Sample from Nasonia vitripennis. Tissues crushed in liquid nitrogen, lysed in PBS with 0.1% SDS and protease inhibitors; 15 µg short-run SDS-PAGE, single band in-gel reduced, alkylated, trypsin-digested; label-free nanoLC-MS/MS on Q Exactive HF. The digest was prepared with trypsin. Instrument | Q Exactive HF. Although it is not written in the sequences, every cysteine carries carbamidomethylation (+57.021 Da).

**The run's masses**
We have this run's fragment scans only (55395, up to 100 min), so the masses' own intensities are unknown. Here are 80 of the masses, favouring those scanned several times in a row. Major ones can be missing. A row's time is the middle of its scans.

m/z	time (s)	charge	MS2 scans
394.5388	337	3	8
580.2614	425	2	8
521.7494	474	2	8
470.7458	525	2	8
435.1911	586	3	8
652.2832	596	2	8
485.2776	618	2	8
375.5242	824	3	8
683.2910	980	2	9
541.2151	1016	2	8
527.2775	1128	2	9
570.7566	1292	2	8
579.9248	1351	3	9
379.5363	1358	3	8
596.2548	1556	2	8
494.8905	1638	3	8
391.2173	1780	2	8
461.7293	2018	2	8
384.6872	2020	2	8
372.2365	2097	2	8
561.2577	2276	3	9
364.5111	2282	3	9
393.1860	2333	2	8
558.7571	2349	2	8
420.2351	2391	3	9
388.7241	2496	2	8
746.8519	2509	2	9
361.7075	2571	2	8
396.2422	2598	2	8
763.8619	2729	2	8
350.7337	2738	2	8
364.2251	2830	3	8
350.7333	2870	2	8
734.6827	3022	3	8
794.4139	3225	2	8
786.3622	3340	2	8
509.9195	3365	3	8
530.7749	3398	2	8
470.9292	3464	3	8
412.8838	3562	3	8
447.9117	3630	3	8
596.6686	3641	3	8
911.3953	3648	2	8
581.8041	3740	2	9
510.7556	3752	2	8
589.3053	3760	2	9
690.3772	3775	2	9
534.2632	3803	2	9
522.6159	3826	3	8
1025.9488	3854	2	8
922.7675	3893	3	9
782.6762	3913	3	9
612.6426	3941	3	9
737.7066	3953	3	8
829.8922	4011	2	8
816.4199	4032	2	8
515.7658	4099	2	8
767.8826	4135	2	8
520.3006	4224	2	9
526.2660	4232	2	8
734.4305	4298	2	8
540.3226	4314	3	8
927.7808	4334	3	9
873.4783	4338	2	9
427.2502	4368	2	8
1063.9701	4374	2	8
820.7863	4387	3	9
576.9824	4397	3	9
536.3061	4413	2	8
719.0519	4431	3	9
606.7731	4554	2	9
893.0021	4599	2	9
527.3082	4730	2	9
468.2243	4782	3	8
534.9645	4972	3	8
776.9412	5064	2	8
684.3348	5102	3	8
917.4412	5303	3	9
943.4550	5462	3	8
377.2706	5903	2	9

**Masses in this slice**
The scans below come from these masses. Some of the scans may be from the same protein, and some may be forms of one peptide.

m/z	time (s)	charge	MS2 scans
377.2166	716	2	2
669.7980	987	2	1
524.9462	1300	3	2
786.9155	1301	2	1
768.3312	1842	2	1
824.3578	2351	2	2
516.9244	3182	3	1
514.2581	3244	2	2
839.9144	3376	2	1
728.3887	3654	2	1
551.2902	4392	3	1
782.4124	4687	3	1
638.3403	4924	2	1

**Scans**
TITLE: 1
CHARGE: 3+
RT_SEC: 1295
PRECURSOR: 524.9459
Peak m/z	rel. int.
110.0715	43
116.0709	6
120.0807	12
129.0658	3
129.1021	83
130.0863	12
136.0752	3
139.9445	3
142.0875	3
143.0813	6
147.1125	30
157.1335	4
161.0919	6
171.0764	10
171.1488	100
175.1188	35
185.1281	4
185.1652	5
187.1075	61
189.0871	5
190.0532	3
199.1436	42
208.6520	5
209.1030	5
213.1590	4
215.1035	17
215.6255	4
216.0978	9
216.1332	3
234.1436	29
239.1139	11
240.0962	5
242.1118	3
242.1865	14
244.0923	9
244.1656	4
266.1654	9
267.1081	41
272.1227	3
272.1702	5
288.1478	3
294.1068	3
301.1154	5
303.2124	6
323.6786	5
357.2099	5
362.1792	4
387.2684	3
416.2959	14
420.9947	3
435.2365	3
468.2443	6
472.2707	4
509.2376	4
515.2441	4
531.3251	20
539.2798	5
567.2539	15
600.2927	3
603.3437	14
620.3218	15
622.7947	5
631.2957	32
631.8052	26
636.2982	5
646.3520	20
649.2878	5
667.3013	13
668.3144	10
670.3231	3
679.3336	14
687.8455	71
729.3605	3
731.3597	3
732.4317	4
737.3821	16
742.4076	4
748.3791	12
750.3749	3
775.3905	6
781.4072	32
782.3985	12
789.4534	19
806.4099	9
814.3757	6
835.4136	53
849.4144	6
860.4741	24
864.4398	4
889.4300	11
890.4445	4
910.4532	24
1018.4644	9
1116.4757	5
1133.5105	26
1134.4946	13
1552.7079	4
ID: VVLKDENEDDLKR
Posterior probability: 99%
Peak assignments:
ion	m/z
a2	171.1488
y11++	687.8455
b2	199.1436
y1	175.1188
y10++	631.2957
b7-NH3	781.4072
y9	1133.5105
b8-NH3	910.4532
y4	531.3251
y5	646.3520
y12++	737.3821
y9++	567.2539
y3	416.2959
y11-NH3++	679.3336
y7	889.4300
y4++	266.1654
y8	1018.4644
y2	303.2124
y6	775.3905
y5++	323.6786
y3++	208.6520
int LKD	357.2099
y10-NH3++	622.7947
y9-NH3	1116.4757

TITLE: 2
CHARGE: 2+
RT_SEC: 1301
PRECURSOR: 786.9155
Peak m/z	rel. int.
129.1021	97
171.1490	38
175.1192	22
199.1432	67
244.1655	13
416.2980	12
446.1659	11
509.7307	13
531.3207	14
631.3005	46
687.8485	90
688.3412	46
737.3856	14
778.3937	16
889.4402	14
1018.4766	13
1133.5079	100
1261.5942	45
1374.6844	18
The same neutral mass as scan 1, at another charge and at about the same time. Shared peaks include that scan's y3, y4, y7, y8, y9, y10++, y11++ and y12++.
ID: VVLKDENEDDLKR
Posterior probability: 99%
Peak assignments:
ion	m/z
y9	1133.5079
y11++	687.8485
b2	199.1432
y10++	631.3005
y10	1261.5942
a2	171.1490
y1	175.1192
y11	1374.6844
precursor-NH3++	778.3937
y12++	737.3856
y7	889.4402
y4	531.3207
y8	1018.4766
y3	416.2980

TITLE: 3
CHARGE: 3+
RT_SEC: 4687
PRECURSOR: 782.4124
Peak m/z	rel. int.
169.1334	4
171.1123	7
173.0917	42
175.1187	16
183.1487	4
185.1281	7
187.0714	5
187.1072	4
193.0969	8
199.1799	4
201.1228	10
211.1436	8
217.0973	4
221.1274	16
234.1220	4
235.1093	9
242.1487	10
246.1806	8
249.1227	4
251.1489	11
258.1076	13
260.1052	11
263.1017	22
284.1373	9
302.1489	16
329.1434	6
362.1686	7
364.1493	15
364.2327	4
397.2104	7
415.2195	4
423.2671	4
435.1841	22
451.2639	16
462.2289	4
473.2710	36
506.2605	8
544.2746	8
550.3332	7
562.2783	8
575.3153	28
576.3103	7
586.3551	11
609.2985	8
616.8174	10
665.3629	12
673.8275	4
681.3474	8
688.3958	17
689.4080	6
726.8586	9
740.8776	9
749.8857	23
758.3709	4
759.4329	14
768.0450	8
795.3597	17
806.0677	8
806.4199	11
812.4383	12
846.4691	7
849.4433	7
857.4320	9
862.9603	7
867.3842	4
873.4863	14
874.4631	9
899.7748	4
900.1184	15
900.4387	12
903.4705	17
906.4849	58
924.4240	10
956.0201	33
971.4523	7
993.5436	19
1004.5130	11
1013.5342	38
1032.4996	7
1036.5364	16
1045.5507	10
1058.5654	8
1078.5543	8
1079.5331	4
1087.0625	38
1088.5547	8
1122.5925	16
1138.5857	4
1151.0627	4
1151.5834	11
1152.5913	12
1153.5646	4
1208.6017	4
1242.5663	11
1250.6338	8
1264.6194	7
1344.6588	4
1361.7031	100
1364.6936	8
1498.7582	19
ID: ATFDVSIIHPEVYNAISNGAVK
Posterior probability: 99%
Peak assignments:
ion	m/z
y13	1361.7031
y17++	906.4849
b2	173.0917
y20++	1087.0625
y19++	1013.5342
y18++	956.0201
y6	575.3153
y14++	749.8857
b4	435.1841
int FD	263.1017
y14	1498.7582
y7	688.3958
int TF-CO	221.1274
b3-H2O	302.1489
int SIIH	451.2639
y10	1036.5364
int TFD	364.1493
y8	759.4329
y9	873.4863
int IH	251.1489
y15++	806.4199
y19-H2O++	1004.5130
int SI	201.1228
int FD-CO	235.1093
y14-H2O++	740.8776
y13++	681.3474
y2	246.1806
y20-NH3++	1078.5543
y16++	862.9603
int FDV	362.1686
int AV	171.1123
int IIH	364.2327
int TF	249.1227
y13-NH3	1344.6588
int VS	187.1072
int DVSI	415.2195
Likely interfering peptide: LAMQEFM[Oxidation]ILPTGAK (2+), giving b2 185.1281, y5 473.2710, y6 586.3551, y8 846.4691, y9 993.5436, y11 1250.6338

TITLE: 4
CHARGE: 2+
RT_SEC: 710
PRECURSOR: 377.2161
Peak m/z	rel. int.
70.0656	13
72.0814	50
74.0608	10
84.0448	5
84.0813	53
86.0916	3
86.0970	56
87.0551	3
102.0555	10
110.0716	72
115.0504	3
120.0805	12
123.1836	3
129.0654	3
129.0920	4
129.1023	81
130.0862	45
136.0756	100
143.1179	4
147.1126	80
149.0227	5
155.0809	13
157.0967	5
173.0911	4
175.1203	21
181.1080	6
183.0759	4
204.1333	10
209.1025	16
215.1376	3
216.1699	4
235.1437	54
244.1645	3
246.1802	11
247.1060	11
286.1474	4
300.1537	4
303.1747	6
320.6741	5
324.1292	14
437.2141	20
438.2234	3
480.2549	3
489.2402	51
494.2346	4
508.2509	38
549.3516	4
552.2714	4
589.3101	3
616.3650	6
ID: HADLAVK
Posterior probability: 99%
Peak assignments:
ion	m/z
y1-H2O	129.1023
y1	147.1126
imm(H)	110.0716
imm(L/I)	86.0970
imm(K-NH3)	84.0813
imm(V)	72.0814
y1-NH3	130.0862
b5	508.2509
b4	437.2141
b2	209.1025
b3	324.1292
y2	246.1802
a2	181.1080
y6	616.3650
int ADL	300.1537
a5	480.2549
b6-H2O	589.3101

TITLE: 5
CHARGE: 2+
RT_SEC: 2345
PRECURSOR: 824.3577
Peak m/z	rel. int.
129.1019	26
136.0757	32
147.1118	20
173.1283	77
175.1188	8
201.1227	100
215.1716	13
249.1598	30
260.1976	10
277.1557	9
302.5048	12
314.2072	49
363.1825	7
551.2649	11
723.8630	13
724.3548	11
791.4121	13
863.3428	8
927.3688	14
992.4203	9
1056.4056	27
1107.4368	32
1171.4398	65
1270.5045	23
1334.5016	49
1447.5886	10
ID: SLLYDENDM[Oxidation]TSSEK
Posterior probability: 99%
Peak assignments:
ion	m/z
b2	201.1227
a2	173.1283
y10	1171.4398
b3	314.2072
y11	1334.5016
imm(Y)	136.0757
y10-CH4SO	1107.4368
int LY-CO	249.1598
y9	1056.4056
y1-H2O	129.1019
y11-CH4SO	1270.5045
y1	147.1118
y8	927.3688
y5	551.2649
y12	1447.5886
int LY	277.1557
y3	363.1825

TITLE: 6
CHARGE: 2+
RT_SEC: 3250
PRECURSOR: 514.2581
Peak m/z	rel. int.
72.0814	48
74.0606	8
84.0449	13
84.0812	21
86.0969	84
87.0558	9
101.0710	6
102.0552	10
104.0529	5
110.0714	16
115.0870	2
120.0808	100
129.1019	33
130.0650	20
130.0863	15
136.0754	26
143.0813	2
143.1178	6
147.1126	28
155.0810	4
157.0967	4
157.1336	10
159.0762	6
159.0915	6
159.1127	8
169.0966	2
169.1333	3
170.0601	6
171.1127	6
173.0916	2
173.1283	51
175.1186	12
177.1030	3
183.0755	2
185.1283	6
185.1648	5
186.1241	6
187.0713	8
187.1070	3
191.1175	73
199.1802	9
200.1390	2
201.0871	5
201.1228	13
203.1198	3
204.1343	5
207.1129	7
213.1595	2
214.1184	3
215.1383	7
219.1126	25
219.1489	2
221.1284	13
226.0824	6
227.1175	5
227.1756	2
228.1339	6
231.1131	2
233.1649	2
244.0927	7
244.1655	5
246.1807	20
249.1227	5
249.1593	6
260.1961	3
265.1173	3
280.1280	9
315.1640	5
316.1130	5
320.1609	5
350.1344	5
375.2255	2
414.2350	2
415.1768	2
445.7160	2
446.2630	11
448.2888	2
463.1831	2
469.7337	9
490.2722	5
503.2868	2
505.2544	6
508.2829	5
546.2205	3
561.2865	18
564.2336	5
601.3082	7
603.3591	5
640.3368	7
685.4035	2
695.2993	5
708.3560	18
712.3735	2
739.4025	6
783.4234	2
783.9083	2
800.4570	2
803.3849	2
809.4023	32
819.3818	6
ID: AFTFDAEVK
Posterior probability: 99%
Peak assignments:
ion	m/z
imm(F)	120.0808
a2	191.1175
imm(V)	72.0814
y1-H2O	129.1019
y7	809.4023
y1	147.1126
b2	219.1126
imm(K-NH3)	84.0812
y2	246.1807
y6	708.3560
y5	561.2865
y1-NH3	130.0863
imm(E-H2O)	84.0449
y4	446.2630
imm(E)	102.0552
y8-H2O++	469.7337
imm(T)	74.0606
precursor-H2O++	505.2544
b3	320.1609
int DAE	316.1130
int FDAE	463.1831
y3	375.2255

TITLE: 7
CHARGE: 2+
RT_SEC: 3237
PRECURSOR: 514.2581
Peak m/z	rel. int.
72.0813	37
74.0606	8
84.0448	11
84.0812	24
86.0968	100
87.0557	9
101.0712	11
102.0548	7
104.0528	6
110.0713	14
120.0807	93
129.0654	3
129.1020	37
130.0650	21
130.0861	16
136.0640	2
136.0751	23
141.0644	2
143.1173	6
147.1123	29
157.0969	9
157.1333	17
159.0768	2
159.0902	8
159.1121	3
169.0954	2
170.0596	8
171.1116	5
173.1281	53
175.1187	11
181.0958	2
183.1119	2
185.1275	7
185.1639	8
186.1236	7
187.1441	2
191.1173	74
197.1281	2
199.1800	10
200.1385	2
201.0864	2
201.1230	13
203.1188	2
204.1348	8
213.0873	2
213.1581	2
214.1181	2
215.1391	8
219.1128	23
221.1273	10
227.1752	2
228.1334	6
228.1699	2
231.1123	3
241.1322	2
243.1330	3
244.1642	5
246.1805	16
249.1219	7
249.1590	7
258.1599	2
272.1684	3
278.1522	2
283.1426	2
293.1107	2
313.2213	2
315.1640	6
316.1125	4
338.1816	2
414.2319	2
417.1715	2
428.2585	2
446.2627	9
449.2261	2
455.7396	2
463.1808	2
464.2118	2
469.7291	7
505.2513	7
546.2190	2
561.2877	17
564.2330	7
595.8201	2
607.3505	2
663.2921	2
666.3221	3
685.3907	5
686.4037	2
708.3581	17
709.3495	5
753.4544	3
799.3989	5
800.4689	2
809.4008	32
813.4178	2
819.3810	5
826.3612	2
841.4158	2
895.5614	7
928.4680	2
Same precursor as scan 6 and at about the same time. Shared peaks include that scan's b2, y1, y2, y4, y5, y6 and y7.
ID: AFTFDAEVK
Posterior probability: 99%
Peak assignments:
ion	m/z
imm(F)	120.0807
a2	191.1173
y1-H2O	129.1020
imm(V)	72.0813
y7	809.4008
y1	147.1123
imm(K-NH3)	84.0812
b2	219.1128
y6	708.3581
y5	561.2877
y1-NH3	130.0861
y2	246.1805
imm(E-H2O)	84.0448
y4	446.2627
imm(T)	74.0606
y8-H2O++	469.7291
precursor-H2O++	505.2513
imm(E)	102.0548
int DAE	316.1125
int FDAE	463.1808
y4-H2O	428.2585
y2-H2O	228.1699
b4-H2O	449.2261

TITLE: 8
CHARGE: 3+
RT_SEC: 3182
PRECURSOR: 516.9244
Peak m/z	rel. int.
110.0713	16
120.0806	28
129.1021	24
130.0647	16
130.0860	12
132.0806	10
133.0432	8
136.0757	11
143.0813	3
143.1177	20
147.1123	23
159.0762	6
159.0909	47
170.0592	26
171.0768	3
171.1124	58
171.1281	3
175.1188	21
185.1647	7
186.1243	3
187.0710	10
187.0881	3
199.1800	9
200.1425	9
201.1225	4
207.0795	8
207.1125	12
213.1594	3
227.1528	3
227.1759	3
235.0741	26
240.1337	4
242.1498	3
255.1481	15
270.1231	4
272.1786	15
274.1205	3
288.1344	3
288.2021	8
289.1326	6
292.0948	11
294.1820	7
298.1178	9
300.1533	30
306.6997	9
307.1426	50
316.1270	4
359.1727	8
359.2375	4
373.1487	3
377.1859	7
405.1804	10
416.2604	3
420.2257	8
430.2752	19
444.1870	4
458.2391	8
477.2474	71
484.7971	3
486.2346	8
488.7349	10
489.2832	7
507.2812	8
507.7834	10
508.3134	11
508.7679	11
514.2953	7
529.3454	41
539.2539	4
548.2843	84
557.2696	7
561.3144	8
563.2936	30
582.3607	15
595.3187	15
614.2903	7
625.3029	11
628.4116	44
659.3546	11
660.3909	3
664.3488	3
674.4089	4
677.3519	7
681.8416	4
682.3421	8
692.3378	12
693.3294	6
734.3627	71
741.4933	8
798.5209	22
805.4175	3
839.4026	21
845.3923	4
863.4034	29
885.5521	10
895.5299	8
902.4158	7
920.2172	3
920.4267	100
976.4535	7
ID: WLATTHFEPYGAR
Posterior probability: 99%
Peak assignments:
ion	m/z
imm(W)	159.0909
y5	563.2936
imm(F)	120.0806
y1	175.1188
y7	839.4026
imm(H)	110.0713
a2	272.1786
y6	692.3378
imm(Y)	136.0757
y11++	625.3029
y8++	488.7349
y8	976.4535
y9++	539.2539
y12++	681.8416

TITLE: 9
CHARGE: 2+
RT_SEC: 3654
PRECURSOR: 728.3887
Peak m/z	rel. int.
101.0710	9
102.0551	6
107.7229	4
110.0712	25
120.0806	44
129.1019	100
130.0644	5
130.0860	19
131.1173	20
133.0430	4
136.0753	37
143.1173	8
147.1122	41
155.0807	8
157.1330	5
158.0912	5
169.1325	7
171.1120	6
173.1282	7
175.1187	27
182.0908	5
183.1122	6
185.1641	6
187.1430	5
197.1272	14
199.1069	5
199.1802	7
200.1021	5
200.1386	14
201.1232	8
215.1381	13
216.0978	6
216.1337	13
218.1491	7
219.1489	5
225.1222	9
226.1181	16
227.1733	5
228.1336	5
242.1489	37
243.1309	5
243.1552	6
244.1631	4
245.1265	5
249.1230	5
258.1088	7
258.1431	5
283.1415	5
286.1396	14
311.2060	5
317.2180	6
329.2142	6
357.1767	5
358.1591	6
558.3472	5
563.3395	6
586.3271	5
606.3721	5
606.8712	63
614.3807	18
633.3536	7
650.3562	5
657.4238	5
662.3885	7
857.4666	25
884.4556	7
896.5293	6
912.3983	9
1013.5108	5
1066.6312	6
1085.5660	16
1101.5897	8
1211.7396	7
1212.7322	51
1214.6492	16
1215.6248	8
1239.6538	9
ID: GAIEDIENPSLAVK
Posterior probability: 85%
Peak assignments:
ion	m/z
y1-H2O	129.1019
y1	147.1122
b3	242.1489
y8	857.4666
y1-NH3	130.0860
y6	614.3807
y10	1085.5660
a2	101.0710
imm(E)	102.0551
y3	317.2180

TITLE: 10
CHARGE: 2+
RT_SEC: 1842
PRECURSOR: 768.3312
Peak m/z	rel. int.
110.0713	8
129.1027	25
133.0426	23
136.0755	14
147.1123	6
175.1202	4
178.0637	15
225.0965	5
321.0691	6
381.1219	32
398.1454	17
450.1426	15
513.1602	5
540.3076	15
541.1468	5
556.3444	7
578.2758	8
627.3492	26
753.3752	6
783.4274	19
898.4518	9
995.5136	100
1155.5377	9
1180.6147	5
ID: YGCCPDGVSPAAGPK
Posterior probability: 99%
Peak assignments:
ion	m/z
y11	995.5136
b3	381.1219
y7	627.3492
y1-H2O	129.1027
imm(C(cam))	133.0426
y9	783.4274
y6	540.3076
imm(Y)	136.0755
y12	1155.5377
y10	898.4518
y12++	578.2758
int CC	321.0691
y1	147.1123
b4	541.1468

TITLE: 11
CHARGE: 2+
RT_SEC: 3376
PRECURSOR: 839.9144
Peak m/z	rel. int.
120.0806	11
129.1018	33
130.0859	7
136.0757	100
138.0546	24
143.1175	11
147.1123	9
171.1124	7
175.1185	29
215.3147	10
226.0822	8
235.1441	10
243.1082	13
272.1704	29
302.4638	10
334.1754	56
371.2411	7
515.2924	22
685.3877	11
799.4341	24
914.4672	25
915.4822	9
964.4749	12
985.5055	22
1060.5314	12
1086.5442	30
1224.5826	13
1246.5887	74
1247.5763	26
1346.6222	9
ID: GLYVCTADNGIGSPVR
Posterior probability: 99%
Peak assignments:
ion	m/z
imm(Y)	136.0757
y12	1246.5887
b3	334.1754
y11	1086.5442
y1	175.1185
y9	914.4672
y8	799.4341
y5	515.2924
y10	985.5055
a2	143.1175
y3	371.2411
b2	171.1124

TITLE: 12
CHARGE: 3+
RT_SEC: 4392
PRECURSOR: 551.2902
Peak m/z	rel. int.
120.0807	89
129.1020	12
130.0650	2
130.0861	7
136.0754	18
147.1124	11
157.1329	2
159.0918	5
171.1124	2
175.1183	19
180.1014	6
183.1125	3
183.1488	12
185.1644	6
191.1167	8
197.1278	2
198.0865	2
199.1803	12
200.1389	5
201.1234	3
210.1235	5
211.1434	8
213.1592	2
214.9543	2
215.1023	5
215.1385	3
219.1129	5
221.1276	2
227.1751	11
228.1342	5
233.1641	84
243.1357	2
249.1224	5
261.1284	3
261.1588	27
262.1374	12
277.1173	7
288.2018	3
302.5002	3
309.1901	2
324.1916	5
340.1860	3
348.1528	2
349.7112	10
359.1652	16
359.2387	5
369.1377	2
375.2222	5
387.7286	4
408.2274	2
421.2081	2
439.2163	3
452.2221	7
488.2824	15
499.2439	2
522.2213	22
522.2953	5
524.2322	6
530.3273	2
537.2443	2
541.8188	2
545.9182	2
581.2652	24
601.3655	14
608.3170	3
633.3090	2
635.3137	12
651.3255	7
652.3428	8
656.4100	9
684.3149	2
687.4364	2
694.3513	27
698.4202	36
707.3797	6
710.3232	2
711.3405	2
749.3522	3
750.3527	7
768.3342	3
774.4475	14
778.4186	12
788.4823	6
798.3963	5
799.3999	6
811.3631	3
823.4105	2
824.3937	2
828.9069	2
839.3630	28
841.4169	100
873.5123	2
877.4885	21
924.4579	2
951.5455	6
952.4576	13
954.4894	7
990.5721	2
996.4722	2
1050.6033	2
ID: AGFRDYELPLELAR selected as M+2
Posterior probability: 90%
Peak assignments:
ion	m/z
imm(F)	120.0807
y6	698.4202
b7	839.3630
b12-NH3++	694.3513
y1	175.1183
imm(Y)	136.0754
y4	488.2824
y5	601.3655
b8	952.4576
y6++	349.7112
y3	359.2387
int ELP	340.1860
a8	924.4579
b6	710.3232

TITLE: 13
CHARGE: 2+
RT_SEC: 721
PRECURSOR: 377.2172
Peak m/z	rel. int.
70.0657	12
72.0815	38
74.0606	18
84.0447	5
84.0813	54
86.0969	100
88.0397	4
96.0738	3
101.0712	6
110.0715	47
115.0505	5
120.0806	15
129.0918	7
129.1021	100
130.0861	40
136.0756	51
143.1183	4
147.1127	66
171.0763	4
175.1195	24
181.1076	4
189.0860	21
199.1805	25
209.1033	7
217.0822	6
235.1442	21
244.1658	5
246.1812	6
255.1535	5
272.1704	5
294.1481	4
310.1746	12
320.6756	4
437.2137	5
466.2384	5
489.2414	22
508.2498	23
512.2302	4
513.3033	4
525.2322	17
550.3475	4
The same precursor as scan 4 and at about the same time. The peaks in common include that scan's b2, b4, b5, y1 and y2.
ID: HADLAVK
Posterior probability: 90%
Peak assignments:
ion	m/z
imm(L/I)	86.0969
y1-H2O	129.1021
y1	147.1127
imm(K-NH3)	84.0813
imm(H)	110.0715
y1-NH3	130.0861
imm(V)	72.0815
b5	508.2498
b2	209.1033
y2	246.1812
b4	437.2137
a2	181.1076
imm(D)	88.0397

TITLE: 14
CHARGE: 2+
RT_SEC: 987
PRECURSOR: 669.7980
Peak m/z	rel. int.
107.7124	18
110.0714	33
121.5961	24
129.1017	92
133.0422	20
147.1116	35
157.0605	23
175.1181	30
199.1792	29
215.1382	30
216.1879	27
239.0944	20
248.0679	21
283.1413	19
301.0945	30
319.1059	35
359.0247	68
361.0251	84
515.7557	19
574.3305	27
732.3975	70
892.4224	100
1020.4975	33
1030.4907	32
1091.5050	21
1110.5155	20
ID: CSAQCGTGIQTR
Posterior probability: 99%
Peak assignments:
ion	m/z
y8	892.4224
y7	732.3975
b3	319.1059
y9	1020.4975
b3-H2O	301.0945
y1	175.1181
y5	574.3305
y10	1091.5050
b2	248.0679
a1	133.0422

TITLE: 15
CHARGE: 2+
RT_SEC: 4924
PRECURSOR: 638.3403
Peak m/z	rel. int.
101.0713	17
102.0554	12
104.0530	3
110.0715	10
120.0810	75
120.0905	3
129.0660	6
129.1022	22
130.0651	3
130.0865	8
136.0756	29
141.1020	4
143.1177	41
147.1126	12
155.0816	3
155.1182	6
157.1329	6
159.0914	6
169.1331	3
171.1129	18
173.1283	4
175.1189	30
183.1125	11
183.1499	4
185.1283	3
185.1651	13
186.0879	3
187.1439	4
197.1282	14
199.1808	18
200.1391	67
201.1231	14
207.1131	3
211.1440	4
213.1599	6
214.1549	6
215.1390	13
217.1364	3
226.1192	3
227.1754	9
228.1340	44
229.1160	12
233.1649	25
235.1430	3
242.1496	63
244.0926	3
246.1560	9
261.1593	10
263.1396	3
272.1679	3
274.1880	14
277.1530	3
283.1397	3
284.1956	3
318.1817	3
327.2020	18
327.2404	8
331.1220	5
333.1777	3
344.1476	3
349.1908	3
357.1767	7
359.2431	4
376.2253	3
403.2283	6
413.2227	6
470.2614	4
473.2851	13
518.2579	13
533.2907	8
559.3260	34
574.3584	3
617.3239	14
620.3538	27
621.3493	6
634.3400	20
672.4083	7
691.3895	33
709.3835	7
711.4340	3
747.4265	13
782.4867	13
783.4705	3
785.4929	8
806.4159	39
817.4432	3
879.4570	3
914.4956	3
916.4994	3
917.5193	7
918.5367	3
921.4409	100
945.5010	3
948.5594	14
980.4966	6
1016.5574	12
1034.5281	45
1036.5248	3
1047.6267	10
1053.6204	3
ID: AGLLDDAFNLAR
Posterior probability: 99%
Peak assignments:
ion	m/z
y8	921.4409
imm(F)	120.0810
b3	242.1496
y9	1034.5281
y7	806.4159
y6	691.3895
y1	175.1189
y5	620.3538
a2	101.0713
y4	473.2851
y2	246.1560
a3	214.1549
b2	129.0660
y3	359.2431
b5	470.2614
int GLL	284.1956
int LDD	344.1476

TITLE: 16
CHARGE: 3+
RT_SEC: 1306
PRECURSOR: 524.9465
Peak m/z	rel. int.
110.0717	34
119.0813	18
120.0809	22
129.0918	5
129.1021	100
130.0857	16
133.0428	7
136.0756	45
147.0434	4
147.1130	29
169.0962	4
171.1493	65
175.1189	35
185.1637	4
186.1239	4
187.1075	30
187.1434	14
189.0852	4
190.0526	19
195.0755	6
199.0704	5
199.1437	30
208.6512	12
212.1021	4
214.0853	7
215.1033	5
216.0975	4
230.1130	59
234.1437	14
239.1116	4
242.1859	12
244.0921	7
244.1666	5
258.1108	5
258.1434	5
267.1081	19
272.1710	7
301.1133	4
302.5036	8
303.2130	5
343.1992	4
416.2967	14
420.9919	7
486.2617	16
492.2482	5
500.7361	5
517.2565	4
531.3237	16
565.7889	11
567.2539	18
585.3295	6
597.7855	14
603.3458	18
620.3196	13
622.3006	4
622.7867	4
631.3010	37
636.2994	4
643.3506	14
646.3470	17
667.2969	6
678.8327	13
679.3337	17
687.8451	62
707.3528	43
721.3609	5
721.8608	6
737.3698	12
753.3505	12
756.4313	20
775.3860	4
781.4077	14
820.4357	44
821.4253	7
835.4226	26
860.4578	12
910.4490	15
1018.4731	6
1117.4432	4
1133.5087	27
The same neutral mass as scan 2, in a different charge state and at about the same time. The peaks in common include that scan's y1, y3, y4, y8, y9, y10++, y11++ and y12++.
ID: VVLKDENEDDLKR
Posterior probability: 99%
Peak assignments:
ion	m/z
a2	171.1493
y11++	687.8451
y10++	631.3010
y1	175.1189
b2	199.1437
y9	1133.5087
y9++	567.2539
y5	646.3470
y11-NH3++	679.3337
y4	531.3237
b8-NH3	910.4490
b7-NH3	781.4077
y3	416.2967
y11-H2O++	678.8327
y12++	737.3698
y3++	208.6512
y8	1018.4731
y2	303.2130
y8-H2O++	500.7361
y10-H2O++	622.3006
y6	775.3860
y10-NH3++	622.7867

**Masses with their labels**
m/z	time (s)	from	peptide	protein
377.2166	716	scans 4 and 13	HADLAVK	Aminopeptidase N (A0A7M7QJD4)
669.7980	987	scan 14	CSAQCGTGIQTR	Papilin (A0A7M7QCG3)
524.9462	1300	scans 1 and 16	VVLKDENEDDLKR	Aminopeptidase N (A0A7M7QJD4)
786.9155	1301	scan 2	VVLKDENEDDLKR	Aminopeptidase N (A0A7M7QJD4)
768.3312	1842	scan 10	YGCCPDGVSPAAGPK	Papilin (A0A7M7QCG3)
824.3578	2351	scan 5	SLLYDENDM[Oxidation]TSSEK	Aminopeptidase N (A0A7M7QJD4)
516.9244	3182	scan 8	WLATTHFEPYGAR	Aminopeptidase N (A0A7M7QJD4)
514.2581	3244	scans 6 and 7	AFTFDAEVK	Aminopeptidase N (A0A7M7QJD4)
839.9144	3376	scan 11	GLYVCTADNGIGSPVR	Papilin (A0A7M7QCG3)
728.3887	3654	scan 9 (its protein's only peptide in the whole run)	GAIEDIENPSLAVK	Anoctamin (A0A7M7HG95) (rests on one peptide)
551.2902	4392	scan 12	AGFRDYELPLELAR selected as M+2	Aminopeptidase N (A0A7M7QJD4)
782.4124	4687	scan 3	ATFDVSIIHPEVYNAISNGAVK	Aminopeptidase N (A0A7M7QJD4)
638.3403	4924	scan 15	AGLLDDAFNLAR	Aminopeptidase N (A0A7M7QJD4)

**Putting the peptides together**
- Scans 1, 2, 3, 4, 5, 6, 7, 8, 12, 13, 15 and 16: 8 peptides of Aminopeptidase N (A0A7M7QJD4). These scans cover residues 615-640, 992-1000, 1035-1047, 1097-1109, 1122-1143, 1198-1204 and 1251-1264 of its 1865 residues.
- Scans 10, 11 and 14: 3 peptides of Papilin (A0A7M7QCG3). These scans cover residues 597-608, 1239-1253 and 2436-2451 of its 2786 residues.